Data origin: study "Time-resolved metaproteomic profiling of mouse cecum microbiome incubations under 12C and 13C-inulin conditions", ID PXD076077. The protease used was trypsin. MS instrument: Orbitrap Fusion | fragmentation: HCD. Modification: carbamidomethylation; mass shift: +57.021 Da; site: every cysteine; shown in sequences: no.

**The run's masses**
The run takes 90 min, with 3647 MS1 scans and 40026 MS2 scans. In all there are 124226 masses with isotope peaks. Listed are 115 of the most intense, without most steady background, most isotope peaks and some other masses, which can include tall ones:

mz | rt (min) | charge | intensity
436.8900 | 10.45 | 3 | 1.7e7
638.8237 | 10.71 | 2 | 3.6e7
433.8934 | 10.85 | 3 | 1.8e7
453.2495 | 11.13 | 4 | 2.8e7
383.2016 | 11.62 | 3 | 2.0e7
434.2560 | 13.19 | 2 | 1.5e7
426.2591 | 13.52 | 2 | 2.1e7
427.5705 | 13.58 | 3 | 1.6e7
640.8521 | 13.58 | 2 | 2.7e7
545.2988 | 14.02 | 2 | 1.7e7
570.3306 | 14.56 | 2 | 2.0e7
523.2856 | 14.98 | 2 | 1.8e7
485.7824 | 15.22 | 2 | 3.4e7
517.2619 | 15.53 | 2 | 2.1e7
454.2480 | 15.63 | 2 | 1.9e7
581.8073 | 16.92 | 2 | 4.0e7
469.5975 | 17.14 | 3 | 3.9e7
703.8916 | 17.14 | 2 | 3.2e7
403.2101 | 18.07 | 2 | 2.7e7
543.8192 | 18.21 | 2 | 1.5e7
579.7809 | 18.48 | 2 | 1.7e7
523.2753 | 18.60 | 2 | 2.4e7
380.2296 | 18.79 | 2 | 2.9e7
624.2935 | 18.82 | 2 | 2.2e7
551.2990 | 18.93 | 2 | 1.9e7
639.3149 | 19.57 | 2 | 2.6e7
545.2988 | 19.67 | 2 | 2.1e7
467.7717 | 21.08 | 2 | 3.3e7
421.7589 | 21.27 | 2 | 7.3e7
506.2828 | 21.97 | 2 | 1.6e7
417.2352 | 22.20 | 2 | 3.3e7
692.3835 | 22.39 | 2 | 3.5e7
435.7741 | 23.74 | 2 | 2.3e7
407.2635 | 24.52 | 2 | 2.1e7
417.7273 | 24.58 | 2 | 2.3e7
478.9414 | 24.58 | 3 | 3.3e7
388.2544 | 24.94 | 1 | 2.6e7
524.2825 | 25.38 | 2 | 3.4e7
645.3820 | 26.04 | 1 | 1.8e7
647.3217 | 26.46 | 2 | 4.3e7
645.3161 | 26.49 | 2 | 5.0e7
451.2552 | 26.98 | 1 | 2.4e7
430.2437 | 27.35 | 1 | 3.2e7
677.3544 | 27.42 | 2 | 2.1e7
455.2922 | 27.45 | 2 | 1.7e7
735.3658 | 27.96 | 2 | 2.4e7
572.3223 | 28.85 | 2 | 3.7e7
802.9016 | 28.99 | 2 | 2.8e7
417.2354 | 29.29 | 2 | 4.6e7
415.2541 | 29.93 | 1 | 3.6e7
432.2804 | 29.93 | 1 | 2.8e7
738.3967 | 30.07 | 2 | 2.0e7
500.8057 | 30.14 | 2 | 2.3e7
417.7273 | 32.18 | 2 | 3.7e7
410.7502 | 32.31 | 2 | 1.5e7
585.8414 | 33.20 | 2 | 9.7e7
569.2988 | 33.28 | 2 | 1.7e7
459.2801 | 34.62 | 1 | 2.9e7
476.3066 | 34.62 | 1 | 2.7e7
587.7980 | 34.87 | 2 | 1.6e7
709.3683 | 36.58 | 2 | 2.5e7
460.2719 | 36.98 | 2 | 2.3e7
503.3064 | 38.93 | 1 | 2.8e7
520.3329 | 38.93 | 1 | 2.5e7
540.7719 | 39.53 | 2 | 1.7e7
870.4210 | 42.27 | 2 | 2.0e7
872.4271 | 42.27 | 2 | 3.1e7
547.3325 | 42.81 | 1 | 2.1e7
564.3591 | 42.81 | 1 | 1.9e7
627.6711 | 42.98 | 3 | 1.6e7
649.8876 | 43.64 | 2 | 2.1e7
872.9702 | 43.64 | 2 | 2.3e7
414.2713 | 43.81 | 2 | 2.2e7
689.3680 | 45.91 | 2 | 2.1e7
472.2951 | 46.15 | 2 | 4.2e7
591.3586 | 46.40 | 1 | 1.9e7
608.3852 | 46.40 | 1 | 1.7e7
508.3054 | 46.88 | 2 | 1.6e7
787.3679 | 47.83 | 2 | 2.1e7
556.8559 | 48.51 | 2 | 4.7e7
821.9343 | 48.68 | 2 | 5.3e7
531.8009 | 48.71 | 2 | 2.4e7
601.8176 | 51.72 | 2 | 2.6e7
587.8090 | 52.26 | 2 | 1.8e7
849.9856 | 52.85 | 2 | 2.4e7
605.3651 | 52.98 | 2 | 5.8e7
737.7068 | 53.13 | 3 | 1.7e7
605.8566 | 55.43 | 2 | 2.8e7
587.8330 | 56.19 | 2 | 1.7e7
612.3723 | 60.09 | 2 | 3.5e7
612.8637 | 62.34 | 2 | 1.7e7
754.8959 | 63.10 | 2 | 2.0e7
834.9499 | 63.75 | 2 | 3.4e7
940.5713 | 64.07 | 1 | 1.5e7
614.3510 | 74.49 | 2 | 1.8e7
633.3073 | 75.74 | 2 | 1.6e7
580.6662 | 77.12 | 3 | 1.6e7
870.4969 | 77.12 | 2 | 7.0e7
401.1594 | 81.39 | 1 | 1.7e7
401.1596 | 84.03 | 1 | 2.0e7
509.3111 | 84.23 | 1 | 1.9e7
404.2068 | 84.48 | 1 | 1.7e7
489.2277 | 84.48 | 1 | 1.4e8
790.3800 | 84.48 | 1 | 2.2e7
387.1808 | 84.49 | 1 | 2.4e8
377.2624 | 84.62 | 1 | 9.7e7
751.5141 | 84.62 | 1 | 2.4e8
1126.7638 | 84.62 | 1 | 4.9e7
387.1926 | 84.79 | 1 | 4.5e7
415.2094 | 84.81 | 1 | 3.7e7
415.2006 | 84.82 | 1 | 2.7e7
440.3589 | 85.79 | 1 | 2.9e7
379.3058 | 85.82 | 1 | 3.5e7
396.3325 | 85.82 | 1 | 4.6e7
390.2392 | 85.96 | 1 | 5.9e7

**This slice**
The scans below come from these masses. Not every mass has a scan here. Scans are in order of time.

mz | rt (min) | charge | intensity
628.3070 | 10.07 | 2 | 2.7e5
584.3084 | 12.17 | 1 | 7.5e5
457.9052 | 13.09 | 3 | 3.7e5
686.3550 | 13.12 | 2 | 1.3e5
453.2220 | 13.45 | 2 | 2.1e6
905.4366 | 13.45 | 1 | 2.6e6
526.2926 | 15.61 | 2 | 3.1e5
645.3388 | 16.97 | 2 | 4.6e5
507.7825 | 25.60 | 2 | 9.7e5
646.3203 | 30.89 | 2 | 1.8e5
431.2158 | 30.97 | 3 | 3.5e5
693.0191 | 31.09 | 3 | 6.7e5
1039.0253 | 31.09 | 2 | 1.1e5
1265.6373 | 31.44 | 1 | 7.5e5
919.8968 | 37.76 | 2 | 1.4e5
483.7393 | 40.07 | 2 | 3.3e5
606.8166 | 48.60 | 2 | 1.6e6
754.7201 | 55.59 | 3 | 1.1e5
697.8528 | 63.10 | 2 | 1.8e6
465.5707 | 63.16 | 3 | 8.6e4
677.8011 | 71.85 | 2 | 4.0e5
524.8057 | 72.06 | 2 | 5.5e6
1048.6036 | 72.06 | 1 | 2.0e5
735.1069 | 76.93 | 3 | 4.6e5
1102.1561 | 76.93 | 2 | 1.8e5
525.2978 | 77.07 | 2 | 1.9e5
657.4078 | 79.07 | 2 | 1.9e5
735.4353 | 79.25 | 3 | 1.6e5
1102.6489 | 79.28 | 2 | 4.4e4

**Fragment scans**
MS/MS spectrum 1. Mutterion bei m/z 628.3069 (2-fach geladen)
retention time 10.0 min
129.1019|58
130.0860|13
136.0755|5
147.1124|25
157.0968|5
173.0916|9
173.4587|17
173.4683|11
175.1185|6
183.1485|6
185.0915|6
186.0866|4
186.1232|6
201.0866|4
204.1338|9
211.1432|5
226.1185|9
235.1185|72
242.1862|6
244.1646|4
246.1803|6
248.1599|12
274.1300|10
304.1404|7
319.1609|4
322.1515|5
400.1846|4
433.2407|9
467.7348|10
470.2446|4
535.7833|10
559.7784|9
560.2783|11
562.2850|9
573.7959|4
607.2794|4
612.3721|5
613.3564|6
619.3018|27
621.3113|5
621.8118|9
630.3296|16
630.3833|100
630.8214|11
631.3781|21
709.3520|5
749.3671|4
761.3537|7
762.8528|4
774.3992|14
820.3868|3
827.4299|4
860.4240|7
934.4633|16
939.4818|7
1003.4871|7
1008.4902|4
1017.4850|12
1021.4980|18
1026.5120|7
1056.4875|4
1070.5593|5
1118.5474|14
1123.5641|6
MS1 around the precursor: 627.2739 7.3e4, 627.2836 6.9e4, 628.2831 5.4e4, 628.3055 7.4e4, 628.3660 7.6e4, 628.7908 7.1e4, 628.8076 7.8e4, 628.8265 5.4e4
Explained peaks:
b_2	235.1185
y_1-H2O	129.1019
p-H2O++	619.3018
y_1	147.1124
y_9	1021.4980
y_8	934.4633
y_10	1118.5474
y_1-NH3	130.0860
y_2	248.1599
y_10++ isotope	560.2783
y_8++	467.7348
y_10++	559.7784
y_5	562.2850
y_4	433.2407
y_9-H2O	1003.4871
b_3-H2O	304.1404
y_6	709.3520
b_3	322.1515
y_7-NH3	820.3868
First choice: HPSPQFEGQTK
Confidence in the match: 0.99

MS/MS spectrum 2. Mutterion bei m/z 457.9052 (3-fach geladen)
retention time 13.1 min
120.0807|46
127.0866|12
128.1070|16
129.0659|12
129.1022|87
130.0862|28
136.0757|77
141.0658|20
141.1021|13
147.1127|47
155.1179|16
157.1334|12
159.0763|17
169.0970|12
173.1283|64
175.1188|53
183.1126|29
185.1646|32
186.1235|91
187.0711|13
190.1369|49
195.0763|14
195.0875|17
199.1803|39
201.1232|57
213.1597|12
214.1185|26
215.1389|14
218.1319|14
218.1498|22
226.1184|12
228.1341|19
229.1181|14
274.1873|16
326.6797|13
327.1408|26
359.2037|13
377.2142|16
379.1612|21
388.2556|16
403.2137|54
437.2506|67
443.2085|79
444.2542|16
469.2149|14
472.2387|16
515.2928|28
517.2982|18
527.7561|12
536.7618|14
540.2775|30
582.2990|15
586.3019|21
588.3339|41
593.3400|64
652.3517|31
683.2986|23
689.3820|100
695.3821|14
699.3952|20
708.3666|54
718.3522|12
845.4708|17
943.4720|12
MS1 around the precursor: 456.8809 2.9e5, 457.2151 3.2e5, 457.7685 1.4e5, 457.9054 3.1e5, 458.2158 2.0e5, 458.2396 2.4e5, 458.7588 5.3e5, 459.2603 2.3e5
Explained peaks:
imm(Y)	136.0757
a_2	173.1283
b_2	201.1232
y_1	175.1188
y_6	652.3517
b_2-H2O	183.1126
y_5	515.2928
y_4-NH3++	214.1185
y_10++	586.3019
y_4	444.2542
y_8++	472.2387
y_9++	536.7618
y_6++	326.6797
y_8	943.4720
y_9-H2O++	527.7561
First choice: VTVEYQHATAPR
Confidence in the match: 0.99

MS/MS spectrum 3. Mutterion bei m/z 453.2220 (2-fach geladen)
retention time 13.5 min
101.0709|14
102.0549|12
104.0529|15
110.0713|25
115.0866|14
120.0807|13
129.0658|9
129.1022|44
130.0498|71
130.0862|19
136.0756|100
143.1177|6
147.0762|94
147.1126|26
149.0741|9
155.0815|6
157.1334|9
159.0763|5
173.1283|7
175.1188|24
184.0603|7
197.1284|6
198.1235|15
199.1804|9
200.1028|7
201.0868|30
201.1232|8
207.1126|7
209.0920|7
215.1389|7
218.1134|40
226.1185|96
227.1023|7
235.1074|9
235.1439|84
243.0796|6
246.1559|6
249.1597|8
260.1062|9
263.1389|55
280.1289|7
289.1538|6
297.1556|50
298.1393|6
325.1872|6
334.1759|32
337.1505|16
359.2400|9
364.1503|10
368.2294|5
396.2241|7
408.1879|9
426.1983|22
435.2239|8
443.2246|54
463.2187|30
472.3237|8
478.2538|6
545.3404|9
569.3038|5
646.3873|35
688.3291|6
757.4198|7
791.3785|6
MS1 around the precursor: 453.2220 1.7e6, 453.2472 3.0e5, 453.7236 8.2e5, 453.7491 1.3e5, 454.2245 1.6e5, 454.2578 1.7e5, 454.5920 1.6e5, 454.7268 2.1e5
Explained peaks:
imm(Y)	136.0756
internal PQ	226.1185
y_1	147.0762
a_2	235.1439
y_1-NH3	130.0498
b_2	263.1389
y_4	443.2246
internal PQA	297.1556
y_2	218.1134
b_3	334.1759
b_4	463.2187
y_2-NH3	201.0868
y_4-NH3	426.1983
internal PQ-CO	198.1235
imm(Q)	101.0709
imm(E)	102.0549
internal YAE	364.1503
y_1-H2O	129.0658
internal YA	235.1074
a_4	435.2239
internal AEP-H2O	280.1289
internal EP-H2O	209.0920
y_2-H2O	200.1028
internal EP	227.1023
internal YA-CO	207.1126
internal AEP	298.1393
b_6	688.3291
First choice: VYAEPQAQ
Confidence in the match: 0.98

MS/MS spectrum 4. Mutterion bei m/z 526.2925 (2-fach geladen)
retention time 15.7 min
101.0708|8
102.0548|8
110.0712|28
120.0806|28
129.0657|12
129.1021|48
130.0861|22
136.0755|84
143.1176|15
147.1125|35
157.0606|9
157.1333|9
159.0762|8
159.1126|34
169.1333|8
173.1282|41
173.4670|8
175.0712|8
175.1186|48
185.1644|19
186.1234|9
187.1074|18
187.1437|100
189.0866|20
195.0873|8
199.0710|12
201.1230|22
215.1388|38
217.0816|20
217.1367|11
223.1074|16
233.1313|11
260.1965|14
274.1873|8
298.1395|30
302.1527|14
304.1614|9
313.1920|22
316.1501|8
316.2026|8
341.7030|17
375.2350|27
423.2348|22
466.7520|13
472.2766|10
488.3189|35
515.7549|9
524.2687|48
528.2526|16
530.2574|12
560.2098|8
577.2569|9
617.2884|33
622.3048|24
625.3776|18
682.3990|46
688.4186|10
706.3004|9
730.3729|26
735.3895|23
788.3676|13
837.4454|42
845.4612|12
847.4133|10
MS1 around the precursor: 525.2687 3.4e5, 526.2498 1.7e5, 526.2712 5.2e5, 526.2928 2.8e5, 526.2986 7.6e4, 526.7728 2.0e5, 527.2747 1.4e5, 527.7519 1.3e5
Explained peaks:
a_2	187.1437
imm(Y)	136.0755
y_1-H2O	129.1021
y_7	837.4454
b_2	215.1388
y_1	147.1125
y_1-NH3	130.0861
First choice: TLNLDGYKK
Confidence in the match: 0.45
Lower-ranked matches: TLGTYQQIK (prob. 0.05)

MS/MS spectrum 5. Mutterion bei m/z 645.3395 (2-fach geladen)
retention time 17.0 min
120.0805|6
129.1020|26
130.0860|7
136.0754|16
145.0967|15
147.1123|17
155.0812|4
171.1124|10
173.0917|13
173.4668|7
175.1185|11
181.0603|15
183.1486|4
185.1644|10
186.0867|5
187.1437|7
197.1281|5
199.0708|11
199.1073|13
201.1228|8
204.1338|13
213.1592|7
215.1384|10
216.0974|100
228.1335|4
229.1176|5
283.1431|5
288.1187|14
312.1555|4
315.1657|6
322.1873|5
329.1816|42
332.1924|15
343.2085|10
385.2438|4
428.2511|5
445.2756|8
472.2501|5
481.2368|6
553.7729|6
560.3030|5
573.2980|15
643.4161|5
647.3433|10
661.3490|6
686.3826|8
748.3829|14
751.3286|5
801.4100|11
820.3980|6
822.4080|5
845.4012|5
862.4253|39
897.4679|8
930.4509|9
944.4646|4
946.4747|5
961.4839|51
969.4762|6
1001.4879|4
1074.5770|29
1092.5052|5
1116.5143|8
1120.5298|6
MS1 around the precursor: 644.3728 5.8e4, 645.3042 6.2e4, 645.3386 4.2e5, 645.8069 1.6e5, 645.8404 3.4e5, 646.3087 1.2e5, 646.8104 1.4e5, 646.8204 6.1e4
Explained peaks:
b_2	216.0974
b_3	329.1816
y_8	862.4253
y_10	1074.5770
y_6	748.3829
b_2-NH3	199.0708
y_1	175.1185
internal IV-CO	185.1644
internal TI	215.1384
internal TI-CO	187.1437
internal IV	213.1592
internal VGGT	315.1657
internal TI-H2O	197.1281
b_4	428.2511
y_8-NH3	845.4012
y_9-H2O++	472.2501
b_3-NH3	312.1555
y_9-NH3	944.4646
First choice: NTIVGGTTLEER
Confidence in the match: 0.85

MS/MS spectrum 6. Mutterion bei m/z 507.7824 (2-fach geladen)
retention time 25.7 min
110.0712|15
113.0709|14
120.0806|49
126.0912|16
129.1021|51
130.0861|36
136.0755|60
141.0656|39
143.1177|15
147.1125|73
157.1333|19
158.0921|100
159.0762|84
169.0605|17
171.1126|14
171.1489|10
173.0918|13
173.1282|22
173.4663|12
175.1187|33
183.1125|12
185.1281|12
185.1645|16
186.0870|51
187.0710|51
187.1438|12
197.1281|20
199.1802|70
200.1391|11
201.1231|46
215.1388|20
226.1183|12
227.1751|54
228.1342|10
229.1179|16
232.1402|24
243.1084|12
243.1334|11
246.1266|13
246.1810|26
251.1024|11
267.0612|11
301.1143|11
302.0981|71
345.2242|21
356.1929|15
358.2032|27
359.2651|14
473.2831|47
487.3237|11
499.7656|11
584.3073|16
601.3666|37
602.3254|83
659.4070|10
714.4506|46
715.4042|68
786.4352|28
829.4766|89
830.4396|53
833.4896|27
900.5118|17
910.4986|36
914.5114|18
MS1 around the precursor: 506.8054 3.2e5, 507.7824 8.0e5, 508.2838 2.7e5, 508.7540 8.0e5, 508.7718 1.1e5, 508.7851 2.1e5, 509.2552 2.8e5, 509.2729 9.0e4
Explained peaks:
a_2	158.0921
y_7	829.4766
y_1	147.1125
b_2	186.0870
y_1-H2O	129.1021
y_6	714.4506
y_5	601.3666
y_1-NH3	130.0861
y_2	246.1810
y_8	900.5118
b_2-NH3	169.0605
internal LNQ	356.1929
y_3	359.2651
b_3	301.1143
y_4	487.3237
First choice: NADLNQLVK
Confidence in the match: 0.99

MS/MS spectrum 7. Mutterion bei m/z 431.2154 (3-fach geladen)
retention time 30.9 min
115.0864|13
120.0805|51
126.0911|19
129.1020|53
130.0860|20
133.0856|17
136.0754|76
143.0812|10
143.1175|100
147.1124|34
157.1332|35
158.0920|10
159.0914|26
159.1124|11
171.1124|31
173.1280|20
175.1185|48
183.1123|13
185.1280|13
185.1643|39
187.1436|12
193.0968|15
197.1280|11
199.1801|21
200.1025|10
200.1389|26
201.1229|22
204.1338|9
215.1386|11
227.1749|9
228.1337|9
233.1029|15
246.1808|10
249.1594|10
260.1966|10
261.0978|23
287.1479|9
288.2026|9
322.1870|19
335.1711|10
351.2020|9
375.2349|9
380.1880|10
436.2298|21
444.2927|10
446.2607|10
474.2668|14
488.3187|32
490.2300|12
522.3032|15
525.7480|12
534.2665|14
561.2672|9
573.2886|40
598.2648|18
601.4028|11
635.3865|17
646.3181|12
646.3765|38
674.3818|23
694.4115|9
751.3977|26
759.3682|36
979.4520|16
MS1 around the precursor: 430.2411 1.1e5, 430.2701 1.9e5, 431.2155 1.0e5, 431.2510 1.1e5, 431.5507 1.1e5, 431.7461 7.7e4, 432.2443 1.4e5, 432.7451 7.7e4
Explained peaks:
a_2	143.1175
imm(Y)	136.0754
imm(F)	120.0805
y_1	175.1185
y_4	573.2886
y_5	759.3682
b_2	171.1124
imm(W)	159.0914
y_3	436.2298
y_2	322.1870
y_7	979.4520
y_8++	525.7480
y_7++	490.2300
p++	646.3181
y_5++	380.1880
y_1-NH3	158.0920
internal AAG	200.1025
y_9++	561.2672
y_4++	287.1479
First choice: AVAAGYWHNFR
Confidence in the match: 0.99

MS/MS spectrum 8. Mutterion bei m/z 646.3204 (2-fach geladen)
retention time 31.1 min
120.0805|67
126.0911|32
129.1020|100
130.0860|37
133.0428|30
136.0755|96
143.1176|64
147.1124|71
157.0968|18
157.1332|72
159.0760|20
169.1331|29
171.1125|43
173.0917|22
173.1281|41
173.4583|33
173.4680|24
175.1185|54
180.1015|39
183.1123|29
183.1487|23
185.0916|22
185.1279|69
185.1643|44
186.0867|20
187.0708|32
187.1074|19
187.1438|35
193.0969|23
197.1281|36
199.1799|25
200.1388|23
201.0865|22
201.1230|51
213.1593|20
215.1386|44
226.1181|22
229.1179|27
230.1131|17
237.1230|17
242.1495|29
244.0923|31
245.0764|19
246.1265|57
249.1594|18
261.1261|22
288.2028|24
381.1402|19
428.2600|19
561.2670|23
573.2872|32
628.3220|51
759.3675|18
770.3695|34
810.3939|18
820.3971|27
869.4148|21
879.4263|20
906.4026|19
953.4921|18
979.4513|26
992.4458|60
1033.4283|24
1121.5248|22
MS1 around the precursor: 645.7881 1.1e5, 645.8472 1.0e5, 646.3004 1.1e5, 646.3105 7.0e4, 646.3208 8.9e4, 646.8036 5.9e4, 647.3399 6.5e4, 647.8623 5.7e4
The same neutral mass as scan 7, at another charge and at about the same time. The peaks in common include scan 7's b_2, y_1, y_4, y_5, y_7 and y_9++.
Explained peaks:
imm(Y)	136.0755
imm(F)	120.0805
a_2	143.1176
y_1	175.1185
b_2	171.1125
y_4	573.2872
b_3	242.1495
y_7	979.4513
y_9++	561.2670
y_9	1121.5248
y_5	759.3675
First choice: AVAAGYWHNFR
Confidence in the match: 0.98

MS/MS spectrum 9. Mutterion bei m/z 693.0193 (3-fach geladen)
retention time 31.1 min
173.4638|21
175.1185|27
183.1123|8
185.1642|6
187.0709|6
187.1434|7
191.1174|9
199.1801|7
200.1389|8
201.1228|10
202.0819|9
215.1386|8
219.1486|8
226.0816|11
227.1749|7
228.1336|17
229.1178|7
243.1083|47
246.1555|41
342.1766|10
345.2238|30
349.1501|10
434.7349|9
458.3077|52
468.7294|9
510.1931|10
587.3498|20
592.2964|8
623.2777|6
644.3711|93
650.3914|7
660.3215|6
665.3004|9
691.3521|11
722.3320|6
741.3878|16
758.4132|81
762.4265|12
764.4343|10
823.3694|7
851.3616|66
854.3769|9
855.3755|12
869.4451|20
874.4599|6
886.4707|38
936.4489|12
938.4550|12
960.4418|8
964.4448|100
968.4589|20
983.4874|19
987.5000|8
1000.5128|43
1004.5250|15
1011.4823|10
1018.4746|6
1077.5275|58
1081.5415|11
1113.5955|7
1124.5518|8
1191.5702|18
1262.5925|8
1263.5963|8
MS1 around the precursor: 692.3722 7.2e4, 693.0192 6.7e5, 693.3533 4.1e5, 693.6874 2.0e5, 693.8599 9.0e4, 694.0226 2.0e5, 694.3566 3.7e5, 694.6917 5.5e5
Explained peaks:
b_10	964.4448
y_6	644.3711
y_7	758.4132
b_9	851.3616
b_11	1077.5275
y_4	458.3077
b_3	243.1083
y_9	1000.5128
y_2	246.1555
y_8	886.4707
y_3	345.2238
y_1	175.1185
y_8-NH3	869.4451
y_5	587.3498
y_9-NH3	983.4874
b_12	1191.5702
internal QV	228.1336
y_7-NH3	741.3878
a_10	936.4489
b_3-NH3	226.0816
b_4	342.1766
b_7	665.3004
y_8-H2O++	434.7349
internal QV-CO	200.1389
y_10	1113.5955
internal IL-CO	199.1801
internal IL	227.1749
a_9	823.3694
b_13++	660.3215
internal AD	187.0709
First choice: GGQVADHGEILNQNGELVAR
Confidence in the match: 0.99

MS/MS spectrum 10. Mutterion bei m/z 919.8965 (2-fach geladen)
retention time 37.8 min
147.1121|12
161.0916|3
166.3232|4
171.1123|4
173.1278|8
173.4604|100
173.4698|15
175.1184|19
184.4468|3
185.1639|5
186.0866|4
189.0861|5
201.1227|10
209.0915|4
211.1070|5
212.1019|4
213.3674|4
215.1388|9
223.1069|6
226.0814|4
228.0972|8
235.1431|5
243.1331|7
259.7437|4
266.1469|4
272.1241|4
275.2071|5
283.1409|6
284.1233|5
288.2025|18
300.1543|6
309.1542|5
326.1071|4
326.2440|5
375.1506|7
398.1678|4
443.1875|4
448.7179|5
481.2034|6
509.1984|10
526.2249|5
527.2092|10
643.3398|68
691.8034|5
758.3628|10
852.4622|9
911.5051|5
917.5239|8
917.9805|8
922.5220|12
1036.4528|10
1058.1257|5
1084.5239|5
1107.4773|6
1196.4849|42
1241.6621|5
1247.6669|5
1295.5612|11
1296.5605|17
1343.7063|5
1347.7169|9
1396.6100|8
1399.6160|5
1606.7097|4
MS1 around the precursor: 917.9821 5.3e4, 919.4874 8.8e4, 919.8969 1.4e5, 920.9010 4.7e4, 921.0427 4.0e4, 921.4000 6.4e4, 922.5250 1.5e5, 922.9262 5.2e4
Explained peaks:
y_5	643.3398
y_9	1196.4849
y_1	175.1184
y_2	288.2025
y_10 isotope	1296.5605
y_10	1295.5612
b_6-NH3	527.2092
y_8	1036.4528
y_6	758.3628
y_11	1396.6100
b_6-H2O	526.2249
b_5	443.1875
b_3	272.1241
First choice: VGDGNTVCDYDPEEIR
Confidence in the match: 0.99

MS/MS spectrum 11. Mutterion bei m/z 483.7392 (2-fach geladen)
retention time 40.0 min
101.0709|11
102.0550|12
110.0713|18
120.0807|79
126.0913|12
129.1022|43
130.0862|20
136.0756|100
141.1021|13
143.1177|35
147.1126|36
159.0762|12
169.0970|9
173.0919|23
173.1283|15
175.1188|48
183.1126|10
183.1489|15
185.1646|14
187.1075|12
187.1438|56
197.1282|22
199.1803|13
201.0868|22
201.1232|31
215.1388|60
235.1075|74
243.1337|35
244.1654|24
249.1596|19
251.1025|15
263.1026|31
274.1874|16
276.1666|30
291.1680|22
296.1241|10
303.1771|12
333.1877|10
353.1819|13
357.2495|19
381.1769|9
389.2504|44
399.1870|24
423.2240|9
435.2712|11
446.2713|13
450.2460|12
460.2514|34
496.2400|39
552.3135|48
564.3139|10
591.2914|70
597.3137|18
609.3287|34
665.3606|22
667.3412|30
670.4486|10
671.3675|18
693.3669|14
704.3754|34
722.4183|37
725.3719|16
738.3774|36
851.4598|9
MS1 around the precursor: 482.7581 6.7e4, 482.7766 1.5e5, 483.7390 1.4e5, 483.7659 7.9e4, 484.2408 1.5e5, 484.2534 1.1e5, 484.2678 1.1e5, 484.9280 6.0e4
Explained peaks:
imm(F)	120.0807
a_2	235.1075
y_5	591.2914
y_1	175.1188
y_6	704.3754
y_4	460.2514
b_2	263.1026
y_2	274.1874
imm(E)	102.0550
First choice: DFIMGEVR
Confidence in the match: 0.70
Lower-ranked matches: DFLMGEVR (prob. 0.25)

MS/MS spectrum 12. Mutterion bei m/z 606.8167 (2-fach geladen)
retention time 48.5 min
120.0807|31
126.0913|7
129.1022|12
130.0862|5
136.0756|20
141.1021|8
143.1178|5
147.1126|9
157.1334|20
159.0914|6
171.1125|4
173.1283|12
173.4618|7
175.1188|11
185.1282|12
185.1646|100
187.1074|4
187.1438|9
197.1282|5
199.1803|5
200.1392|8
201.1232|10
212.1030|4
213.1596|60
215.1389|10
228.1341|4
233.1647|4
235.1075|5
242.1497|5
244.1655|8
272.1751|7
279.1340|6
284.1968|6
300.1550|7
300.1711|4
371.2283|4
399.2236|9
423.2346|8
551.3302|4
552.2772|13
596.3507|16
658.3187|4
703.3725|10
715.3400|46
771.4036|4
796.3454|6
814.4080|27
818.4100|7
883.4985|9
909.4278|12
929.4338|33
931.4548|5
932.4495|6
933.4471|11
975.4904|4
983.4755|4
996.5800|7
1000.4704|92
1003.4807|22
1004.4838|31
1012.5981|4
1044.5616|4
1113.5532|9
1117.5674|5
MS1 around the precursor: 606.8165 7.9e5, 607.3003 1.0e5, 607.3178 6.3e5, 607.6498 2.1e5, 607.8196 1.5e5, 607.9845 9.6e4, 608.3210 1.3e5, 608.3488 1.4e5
Explained peaks:
a_2	185.1646
y_8	1000.4704
b_2	213.1596
y_5	715.3400
y_7	929.4338
imm(F)	120.0807
y_6	814.4080
imm(Y)	136.0756
internal LA-CO	157.1334
y_4	552.2772
internal LA	185.1282
y_1	175.1188
y_9	1113.5532
b_4	399.2236
y_3	423.2346
internal LAD	300.1550
b_3	284.1968
a_4	371.2283
First choice: VLADVYETFR
Confidence in the match: 0.99

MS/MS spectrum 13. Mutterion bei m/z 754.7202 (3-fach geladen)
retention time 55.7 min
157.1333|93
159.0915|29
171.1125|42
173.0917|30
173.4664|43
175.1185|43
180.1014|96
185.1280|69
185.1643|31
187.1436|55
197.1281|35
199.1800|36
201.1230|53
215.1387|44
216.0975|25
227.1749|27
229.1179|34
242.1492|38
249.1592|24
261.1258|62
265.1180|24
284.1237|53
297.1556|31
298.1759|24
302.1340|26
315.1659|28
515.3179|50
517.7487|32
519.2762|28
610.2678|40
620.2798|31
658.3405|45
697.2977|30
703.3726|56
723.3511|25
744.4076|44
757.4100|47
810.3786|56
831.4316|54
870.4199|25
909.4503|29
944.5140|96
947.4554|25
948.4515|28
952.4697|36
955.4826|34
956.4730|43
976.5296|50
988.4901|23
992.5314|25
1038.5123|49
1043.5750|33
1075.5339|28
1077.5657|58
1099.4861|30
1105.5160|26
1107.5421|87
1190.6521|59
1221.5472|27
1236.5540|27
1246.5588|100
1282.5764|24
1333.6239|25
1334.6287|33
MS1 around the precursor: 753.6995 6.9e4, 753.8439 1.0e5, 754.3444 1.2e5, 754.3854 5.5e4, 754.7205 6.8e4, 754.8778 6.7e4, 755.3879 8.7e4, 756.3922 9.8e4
Explained peaks:
a_2	157.1333
b_2	185.1280
y_4-NH3++	201.1230
y_5	515.3179
y_18++	1038.5123
y_8	956.4730
y_16++	952.4697
b_17-H2O++	948.4515
y_5-H2O++	249.1592
First choice: IATAYELDGEKIDYYPASLK picked at isotope +2
Confidence in the match: 0.60

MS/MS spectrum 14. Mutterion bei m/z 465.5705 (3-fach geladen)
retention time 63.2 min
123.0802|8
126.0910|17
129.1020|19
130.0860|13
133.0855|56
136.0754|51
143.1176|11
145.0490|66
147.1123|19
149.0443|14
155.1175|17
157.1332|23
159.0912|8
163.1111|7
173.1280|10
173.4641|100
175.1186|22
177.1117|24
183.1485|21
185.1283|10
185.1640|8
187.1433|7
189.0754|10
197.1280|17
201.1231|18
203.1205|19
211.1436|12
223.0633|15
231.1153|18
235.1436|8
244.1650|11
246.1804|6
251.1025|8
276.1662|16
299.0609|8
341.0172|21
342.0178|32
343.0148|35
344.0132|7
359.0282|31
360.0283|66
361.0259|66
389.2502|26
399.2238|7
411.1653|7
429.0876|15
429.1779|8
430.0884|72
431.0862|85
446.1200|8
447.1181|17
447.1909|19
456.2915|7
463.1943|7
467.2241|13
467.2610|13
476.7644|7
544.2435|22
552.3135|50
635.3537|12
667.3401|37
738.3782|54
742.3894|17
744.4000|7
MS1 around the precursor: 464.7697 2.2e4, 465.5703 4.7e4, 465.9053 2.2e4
Explained peaks:
y_6	738.3782
imm(Y)	136.0754
y_4	552.3135
y_5	667.3401
y_3	389.2502
y_1	175.1186
b_5	544.2435
b_4	447.1909
a_2	203.1205
b_2	231.1153
y_2	276.1662
b_4-H2O	429.1779
First choice: VMTDPIADYLTR
Confidence in the match: 0.70
Lower-ranked matches: MVTDPIADYLTR (prob. 0.25)

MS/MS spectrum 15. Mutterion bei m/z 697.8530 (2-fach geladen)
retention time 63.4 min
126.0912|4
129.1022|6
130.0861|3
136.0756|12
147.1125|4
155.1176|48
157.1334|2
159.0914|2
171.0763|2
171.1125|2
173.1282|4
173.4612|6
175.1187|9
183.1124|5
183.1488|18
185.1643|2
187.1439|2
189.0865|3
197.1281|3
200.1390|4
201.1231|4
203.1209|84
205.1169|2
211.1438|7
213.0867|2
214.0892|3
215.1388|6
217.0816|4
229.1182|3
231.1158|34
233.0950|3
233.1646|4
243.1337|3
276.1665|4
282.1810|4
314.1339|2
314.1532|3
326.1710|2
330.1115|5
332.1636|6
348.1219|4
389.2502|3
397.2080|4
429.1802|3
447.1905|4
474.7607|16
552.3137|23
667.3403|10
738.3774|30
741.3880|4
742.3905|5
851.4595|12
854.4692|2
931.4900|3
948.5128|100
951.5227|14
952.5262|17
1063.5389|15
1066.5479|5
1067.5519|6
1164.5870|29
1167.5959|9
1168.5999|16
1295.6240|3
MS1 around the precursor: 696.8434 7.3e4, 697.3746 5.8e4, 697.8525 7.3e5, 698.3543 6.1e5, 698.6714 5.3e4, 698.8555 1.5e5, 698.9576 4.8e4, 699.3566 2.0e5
Explained peaks:
y_8	948.5128
a_2	203.1209
b_2	231.1158
y_6	738.3774
y_10	1164.5870
y_4	552.3137
internal PI-CO	183.1488
y_8++	474.7607
y_9	1063.5389
y_7	851.4595
imm(Y)	136.0756
y_5	667.3403
y_1	175.1187
internal PI	211.1438
b_3	332.1636
internal LT	215.1388
internal MTD-H2O	330.1115
internal MTD	348.1219
internal TD	217.0816
internal DPIA	397.2080
b_4	447.1905
y_2	276.1665
internal PIA	282.1810
internal MT	233.0950
internal LT-H2O	197.1281
y_8-NH3	931.4900
b_4-H2O	429.1802
y_3	389.2502
y_11	1295.6240
internal TD-CO	189.0865
b_3-H2O	314.1532
internal DP	213.0867
internal TDP	314.1339
internal LT-CO	187.1439
internal DPI	326.1710
First choice: VMTDPIADYLTR
Confidence in the match: 0.95
Lower-ranked matches: MVTDPIADYLTR (prob. 0.05)

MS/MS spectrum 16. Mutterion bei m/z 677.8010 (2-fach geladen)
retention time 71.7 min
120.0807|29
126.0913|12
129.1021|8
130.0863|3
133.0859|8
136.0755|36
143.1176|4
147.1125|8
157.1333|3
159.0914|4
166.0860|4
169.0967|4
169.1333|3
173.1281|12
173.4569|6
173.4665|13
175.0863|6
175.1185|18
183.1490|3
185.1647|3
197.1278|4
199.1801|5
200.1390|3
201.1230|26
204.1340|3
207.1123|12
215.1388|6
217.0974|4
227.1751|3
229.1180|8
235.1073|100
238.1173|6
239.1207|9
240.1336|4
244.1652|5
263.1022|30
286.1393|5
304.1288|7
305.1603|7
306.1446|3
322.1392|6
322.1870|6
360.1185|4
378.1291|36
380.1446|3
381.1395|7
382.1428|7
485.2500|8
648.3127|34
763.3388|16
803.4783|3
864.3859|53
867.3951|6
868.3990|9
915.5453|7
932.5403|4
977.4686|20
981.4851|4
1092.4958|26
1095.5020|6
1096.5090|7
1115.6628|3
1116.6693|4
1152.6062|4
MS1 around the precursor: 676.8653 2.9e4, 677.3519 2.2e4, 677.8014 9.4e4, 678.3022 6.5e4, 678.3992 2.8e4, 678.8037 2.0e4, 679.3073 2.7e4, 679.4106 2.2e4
Explained peaks:
a_2	235.1073
y_6	864.3859
b_3	378.1291
imm(Y)	136.0755
y_4	648.3127
b_2	263.1022
imm(F)	120.0807
y_8	1092.4958
internal DI-CO	201.1230
y_7	977.4686
y_1	175.1185
y_5	763.3388
y_3	485.2500
internal DI	229.1180
y_2-NH3	305.1603
internal IT	215.1388
y_2	322.1870
b_3-H2O	360.1185
internal IT-H2O	197.1278
internal TDY	380.1446
First choice: DFDITDYYFR
Confidence in the match: 0.99

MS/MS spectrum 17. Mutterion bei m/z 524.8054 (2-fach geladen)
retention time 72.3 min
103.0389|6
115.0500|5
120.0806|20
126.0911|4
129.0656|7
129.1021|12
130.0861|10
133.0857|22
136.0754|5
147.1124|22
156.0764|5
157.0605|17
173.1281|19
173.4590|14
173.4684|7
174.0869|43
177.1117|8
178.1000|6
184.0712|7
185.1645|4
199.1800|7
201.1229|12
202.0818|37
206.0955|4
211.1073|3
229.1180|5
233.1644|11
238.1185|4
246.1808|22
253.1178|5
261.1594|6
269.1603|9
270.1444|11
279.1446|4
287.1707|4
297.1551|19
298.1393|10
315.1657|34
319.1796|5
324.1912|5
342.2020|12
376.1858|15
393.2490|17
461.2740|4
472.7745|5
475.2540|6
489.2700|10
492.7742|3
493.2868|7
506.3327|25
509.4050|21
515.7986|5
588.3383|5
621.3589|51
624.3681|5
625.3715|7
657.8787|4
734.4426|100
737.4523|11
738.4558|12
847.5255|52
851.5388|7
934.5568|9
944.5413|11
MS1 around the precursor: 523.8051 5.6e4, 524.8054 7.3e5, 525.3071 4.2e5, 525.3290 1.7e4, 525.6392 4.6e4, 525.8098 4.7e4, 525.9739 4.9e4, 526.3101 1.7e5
Explained peaks:
y_6	734.4426
y_7	847.5255
y_5	621.3589
a_2	174.0869
b_2	202.0818
b_3	315.1657
y_4	506.3327
y_1	147.1124
y_2	246.1808
imm(F)	120.0806
b_3-H2O	297.1551
internal SL-CO	173.1281
y_3	393.2490
internal DLF	376.1858
internal LID	342.2020
y_1-H2O	129.1021
internal SL	201.1229
internal LF-CO	233.1644
b_3-NH3	298.1393
y_1-NH3	130.0861
internal IDLF	489.2700
y_8	934.5568
b_2-H2O	184.0712
internal DLFV	475.2540
internal LF	261.1594
internal ID	229.1180
p-H2O++	515.7986
a_3	287.1707
First choice: NSLIDLFVK
Confidence in the match: 0.99

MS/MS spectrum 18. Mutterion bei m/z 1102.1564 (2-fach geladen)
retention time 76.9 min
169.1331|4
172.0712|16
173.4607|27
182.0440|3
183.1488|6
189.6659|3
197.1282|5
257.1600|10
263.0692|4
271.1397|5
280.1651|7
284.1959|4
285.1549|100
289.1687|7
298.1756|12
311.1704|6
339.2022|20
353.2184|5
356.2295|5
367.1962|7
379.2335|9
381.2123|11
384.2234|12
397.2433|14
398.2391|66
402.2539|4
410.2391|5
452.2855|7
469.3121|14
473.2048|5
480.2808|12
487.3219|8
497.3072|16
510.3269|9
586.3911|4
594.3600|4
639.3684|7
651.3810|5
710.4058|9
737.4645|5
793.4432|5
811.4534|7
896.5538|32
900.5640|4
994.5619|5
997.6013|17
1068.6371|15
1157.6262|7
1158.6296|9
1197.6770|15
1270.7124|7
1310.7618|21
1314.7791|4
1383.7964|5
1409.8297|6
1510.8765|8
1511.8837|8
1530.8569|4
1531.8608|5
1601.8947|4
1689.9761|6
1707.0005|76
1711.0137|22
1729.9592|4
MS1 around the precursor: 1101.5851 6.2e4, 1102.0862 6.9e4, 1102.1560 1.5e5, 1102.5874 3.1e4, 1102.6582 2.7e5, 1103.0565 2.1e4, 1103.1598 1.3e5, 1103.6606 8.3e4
Explained peaks:
b_3	285.1549
y_16	1707.0005
b_4	398.2391
y_8	896.5538
y_12	1310.7618
y_9	997.6013
b_2	172.0712
b_5	497.3072
y_11	1197.6770
y_10	1068.6371
y_4-H2O	469.3121
internal VPVT	397.2433
internal PVT	298.1756
b_5-NH3	480.2808
b_4-NH3	381.2123
a_3	257.1600
internal PVTVI	510.3269
y_14 isotope	1511.8837
y_14	1510.8765
y_4	487.3219
internal PVT-H2O	280.1651
internal PVTVIE	639.3684
y_13	1409.8297
internal PNV	311.1704
y_16-NH3	1689.9761
internal VP	197.1282
internal PNVV	410.2391
internal PNVVLQ	651.3810
y_3-H2O	356.2295
y_5	586.3911
internal GIL	284.1959
internal VP-CO	169.1331
b_6	594.3600
First choice: NGILVPVTVIEATPNVVLQVK
Confidence in the match: 0.99

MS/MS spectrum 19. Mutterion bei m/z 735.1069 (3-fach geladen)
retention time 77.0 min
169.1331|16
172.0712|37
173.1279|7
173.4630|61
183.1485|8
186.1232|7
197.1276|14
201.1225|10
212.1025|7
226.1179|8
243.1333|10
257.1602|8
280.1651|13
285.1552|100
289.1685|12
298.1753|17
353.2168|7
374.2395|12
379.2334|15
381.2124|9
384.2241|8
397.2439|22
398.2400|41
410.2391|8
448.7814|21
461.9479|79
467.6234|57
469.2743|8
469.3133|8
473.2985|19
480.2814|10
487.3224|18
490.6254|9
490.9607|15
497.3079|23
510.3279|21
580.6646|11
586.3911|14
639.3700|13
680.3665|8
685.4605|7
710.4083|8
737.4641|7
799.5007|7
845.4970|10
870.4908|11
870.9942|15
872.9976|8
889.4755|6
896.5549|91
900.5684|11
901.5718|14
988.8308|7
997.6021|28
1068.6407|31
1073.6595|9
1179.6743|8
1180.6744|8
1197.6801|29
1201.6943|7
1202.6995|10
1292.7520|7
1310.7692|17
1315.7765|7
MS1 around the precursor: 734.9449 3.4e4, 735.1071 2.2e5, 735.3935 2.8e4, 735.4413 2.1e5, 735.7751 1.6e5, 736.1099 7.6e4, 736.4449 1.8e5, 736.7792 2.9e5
Same neutral mass as scan 18, in a different charge state and at about the same time. The peaks in common include scan 18's b_5, y_4, y_5, y_8, y_9, y_10, y_11 and y_12.
Explained peaks:
b_3	285.1552
y_8	896.5549
b_4	398.2400
b_2	172.0712
y_10	1068.6407
y_11	1197.6801
y_9	997.6021
b_5	497.3079
internal VPVT	397.2439
internal PVTVI	510.3279
y_8++	448.7814
y_4	487.3224
y_12	1310.7692
internal PVT	298.1753
internal VP-CO	169.1331
y_5	586.3911
internal VP	197.1276
internal PVTVIE	639.3700
internal PVT-H2O	280.1651
y_3	374.2395
internal IE	243.1333
b_5-NH3	480.2814
internal VT	201.1225
y_16-NH3++	845.4970
b_4-NH3	381.2124
internal PNVV	410.2391
y_11-H2O isotope	1180.6744
y_4-H2O	469.3133
a_3	257.1602
y_11-H2O	1179.6743
y_6	685.4605
y_7	799.5007
y_12-H2O	1292.7520
internal PN	212.1025
internal VT-CO	173.1279
First choice: NGILVPVTVIEATPNVVLQVK
Confidence in the match: 0.99

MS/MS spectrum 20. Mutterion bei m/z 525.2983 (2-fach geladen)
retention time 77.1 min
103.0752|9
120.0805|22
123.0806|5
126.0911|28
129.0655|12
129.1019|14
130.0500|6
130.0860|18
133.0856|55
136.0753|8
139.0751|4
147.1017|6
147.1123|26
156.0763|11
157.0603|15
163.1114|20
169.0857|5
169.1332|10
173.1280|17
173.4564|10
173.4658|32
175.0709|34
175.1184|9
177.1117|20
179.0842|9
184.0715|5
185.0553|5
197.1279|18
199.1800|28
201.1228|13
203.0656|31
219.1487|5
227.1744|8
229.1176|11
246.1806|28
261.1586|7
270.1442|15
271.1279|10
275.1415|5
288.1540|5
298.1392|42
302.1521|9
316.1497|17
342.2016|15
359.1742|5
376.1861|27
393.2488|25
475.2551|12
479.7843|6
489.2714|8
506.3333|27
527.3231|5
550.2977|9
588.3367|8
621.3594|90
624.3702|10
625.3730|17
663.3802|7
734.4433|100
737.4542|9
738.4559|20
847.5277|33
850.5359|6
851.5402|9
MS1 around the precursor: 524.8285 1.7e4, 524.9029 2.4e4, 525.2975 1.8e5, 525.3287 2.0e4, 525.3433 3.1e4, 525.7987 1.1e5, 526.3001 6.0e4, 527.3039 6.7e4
Against scan 17, the neutral mass is about 0.99 Da heavier. The peaks in common include that scan's y_1, y_2, y_3, y_4, y_5, y_6 and y_7. Moved by the same mass: that scan's b_2 to 203.0656, b_3 to 316.1497.
Explained peaks:
y_6	734.4433
y_5	621.3594
b_3-H2O	298.1392
a_2	175.0709
y_7	847.5277
b_2	203.0656
internal LI-CO	199.1800
y_2	246.1806
internal DLF	376.1861
y_4	506.3333
y_1	147.1123
y_3	393.2488
imm(F)	120.0805
y_1-NH3	130.0860
internal SL-CO	173.1280
b_3	316.1497
internal LID	342.2016
y_1-H2O	129.1019
internal SL	201.1228
internal DLFV	475.2551
internal ID	229.1176
internal LI	227.1744
internal IDLF	489.2714
internal LF	261.1586
b_2-H2O	185.0553
a_3	288.1540
First choice: N(deam)SLIDLFVK
Confidence in the match: 0.98

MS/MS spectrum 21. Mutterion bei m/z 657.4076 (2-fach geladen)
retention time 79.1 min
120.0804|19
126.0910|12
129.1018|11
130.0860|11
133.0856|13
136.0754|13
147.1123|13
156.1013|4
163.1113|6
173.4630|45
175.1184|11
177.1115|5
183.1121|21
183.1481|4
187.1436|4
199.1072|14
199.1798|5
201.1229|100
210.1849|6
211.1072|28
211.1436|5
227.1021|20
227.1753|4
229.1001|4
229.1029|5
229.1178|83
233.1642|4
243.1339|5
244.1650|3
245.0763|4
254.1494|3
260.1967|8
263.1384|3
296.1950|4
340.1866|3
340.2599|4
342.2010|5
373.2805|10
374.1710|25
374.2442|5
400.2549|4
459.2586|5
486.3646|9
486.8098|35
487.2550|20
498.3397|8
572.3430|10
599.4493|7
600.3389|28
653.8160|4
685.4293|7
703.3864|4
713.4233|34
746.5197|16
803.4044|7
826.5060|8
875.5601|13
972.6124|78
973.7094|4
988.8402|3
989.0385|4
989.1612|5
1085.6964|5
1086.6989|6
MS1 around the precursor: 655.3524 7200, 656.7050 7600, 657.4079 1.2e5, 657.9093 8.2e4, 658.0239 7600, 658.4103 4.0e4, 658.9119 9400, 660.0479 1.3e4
Explained peaks:
a_2	201.1229
b_2	229.1178
y_8	972.6124
y_8++	486.8098
internal PEFLLL	713.4233
b_2-H2O	211.1072
internal PEFLL	600.3389
internal PEF	374.1710
internal PE	227.1021
internal IPEF	487.2550
imm(F)	120.0804
y_6	746.5197
internal PE-CO	199.1072
y_7	875.5601
y_1	147.1123
y_1-NH3	130.0860
y_1-H2O	129.1018
y_3	373.2805
y_4	486.3646
y_2	260.1967
y_5	599.4493
y_9 isotope	1086.6989
b_3	342.2010
internal IP	211.1436
internal FLL	374.2442
internal LL-CO	199.1798
y_9	1085.6964
internal LLL	340.2599
internal LL	227.1753
internal IP-CO	183.1481
internal IPE	340.1866
First choice: EVIPEFLLLLK
Confidence in the match: 0.99

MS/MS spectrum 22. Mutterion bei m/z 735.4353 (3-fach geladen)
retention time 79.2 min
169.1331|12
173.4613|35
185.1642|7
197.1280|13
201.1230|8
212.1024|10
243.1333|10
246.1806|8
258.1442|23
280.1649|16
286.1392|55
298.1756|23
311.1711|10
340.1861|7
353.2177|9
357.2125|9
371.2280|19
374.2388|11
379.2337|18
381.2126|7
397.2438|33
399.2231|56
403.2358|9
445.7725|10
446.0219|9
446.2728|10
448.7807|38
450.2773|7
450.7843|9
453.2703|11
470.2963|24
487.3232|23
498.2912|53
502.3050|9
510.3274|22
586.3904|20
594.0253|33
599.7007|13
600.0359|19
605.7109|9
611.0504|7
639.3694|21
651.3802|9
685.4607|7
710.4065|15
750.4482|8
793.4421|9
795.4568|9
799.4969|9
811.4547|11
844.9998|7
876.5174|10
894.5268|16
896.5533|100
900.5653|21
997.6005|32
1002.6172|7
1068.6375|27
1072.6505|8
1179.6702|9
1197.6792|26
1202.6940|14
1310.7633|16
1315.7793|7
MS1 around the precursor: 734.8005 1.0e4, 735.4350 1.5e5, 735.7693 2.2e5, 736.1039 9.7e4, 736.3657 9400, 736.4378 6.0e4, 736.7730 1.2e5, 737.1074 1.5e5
Relative to scan 19, this peptide measures about 0.99 Da heavier. The peaks in common include that scan's y_6, y_7, y_8, y_8++, y_9, y_10, y_11 and y_12. Shifted by that mass: that scan's b_3 to 286.1392, b_4 to 399.2231, b_5 to 498.2912.
Explained peaks:
y_8	896.5533
b_4	399.2231
b_3	286.1392
b_5	498.2912
y_8++	448.7807
internal VPVT	397.2438
y_9	997.6005
y_10	1068.6375
y_11	1197.6792
y_4-NH3	470.2963
y_4	487.3232
internal PVT	298.1756
a_3	258.1442
internal PVTVI	510.3274
internal PVTVIE	639.3694
y_5	586.3904
a_4	371.2280
y_12	1310.7633
b_9	894.5268
internal PVT-H2O	280.1649
internal VP	197.1280
internal VP-CO	169.1331
y_3	374.2388
internal IE	243.1333
internal PN	212.1024
internal PNV	311.1711
b_9-H2O	876.5174
y_7	799.4969
b_8	795.4568
internal PNVVLQ	651.3802
y_11-H2O	1179.6702
y_3-NH3	357.2125
y_2	246.1806
internal VT	201.1230
b_4-H2O	381.2126
y_16-H2O++	844.9998
y_6	685.4607
First choice: N(deam)GILVPVTVIEATPNVVLQVK
Confidence in the match: 0.95

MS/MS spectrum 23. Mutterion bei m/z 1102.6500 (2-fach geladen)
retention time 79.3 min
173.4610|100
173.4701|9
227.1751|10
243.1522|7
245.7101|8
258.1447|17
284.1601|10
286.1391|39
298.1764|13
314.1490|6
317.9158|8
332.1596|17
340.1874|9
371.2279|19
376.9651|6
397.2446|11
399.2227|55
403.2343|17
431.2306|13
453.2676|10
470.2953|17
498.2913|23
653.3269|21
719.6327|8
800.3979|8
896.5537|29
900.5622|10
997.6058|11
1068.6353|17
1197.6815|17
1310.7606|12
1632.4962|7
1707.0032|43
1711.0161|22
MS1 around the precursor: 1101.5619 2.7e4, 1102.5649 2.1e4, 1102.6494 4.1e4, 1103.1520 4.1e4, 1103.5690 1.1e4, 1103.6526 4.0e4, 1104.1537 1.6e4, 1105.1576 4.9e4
Same neutral mass as scan 22, in a different charge state and at about the same time. Recurring here: scan 22's b_3, b_4, b_5, y_8, y_9, y_10, y_11 and y_12.
Explained peaks:
b_4	399.2227
y_16	1707.0032
b_3	286.1391
y_8	896.5537
b_5	498.2913
a_4	371.2279
y_4-NH3	470.2953
y_10	1068.6353
a_3	258.1447
y_11	1197.6815
internal PVT	298.1764
y_12	1310.7606
y_9	997.6058
internal VPVT	397.2446
internal IL	227.1751
First choice: N(deam)GILVPVTVIEATPNVVLQVK
Confidence in the match: 0.85

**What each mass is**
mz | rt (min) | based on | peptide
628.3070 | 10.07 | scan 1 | HPSPQFEGQTK
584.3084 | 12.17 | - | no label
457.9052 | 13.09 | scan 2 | VTVEYQHATAPR
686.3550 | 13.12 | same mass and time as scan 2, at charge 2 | VTVEYQHATAPR
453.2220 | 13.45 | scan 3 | VYAEPQAQ
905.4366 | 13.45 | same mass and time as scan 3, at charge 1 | VYAEPQAQ
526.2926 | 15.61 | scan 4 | TLNLDGYKK (only a guess)
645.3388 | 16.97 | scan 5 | NTIVGGTTLEER
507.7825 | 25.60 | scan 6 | NADLNQLVK
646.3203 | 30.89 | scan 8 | AVAAGYWHNFR
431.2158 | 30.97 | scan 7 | AVAAGYWHNFR
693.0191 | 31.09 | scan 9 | GGQVADHGEILNQNGELVAR
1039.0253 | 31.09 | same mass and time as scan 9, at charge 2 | GGQVADHGEILNQNGELVAR
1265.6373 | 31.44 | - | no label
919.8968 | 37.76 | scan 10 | VGDGNTVCDYDPEEIR
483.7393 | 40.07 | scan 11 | DFIMGEVR (I or L uncertain)
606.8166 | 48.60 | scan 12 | VLADVYETFR
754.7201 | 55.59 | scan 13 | IATAYELDGEKIDYYPASLK picked at isotope +2 (uncertain)
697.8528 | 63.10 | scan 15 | VMTDPIADYLTR
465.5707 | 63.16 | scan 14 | VMTDPIADYLTR (uncertain)
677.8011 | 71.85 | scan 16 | DFDITDYYFR
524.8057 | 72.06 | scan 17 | NSLIDLFVK
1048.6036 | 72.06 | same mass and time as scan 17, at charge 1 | NSLIDLFVK
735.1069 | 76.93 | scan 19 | NGILVPVTVIEATPNVVLQVK
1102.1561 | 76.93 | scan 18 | NGILVPVTVIEATPNVVLQVK
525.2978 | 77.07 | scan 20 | N(deam)SLIDLFVK
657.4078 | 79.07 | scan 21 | EVIPEFLLLLK
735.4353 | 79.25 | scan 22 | N(deam)GILVPVTVIEATPNVVLQVK
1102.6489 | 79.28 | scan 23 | N(deam)GILVPVTVIEATPNVVLQVK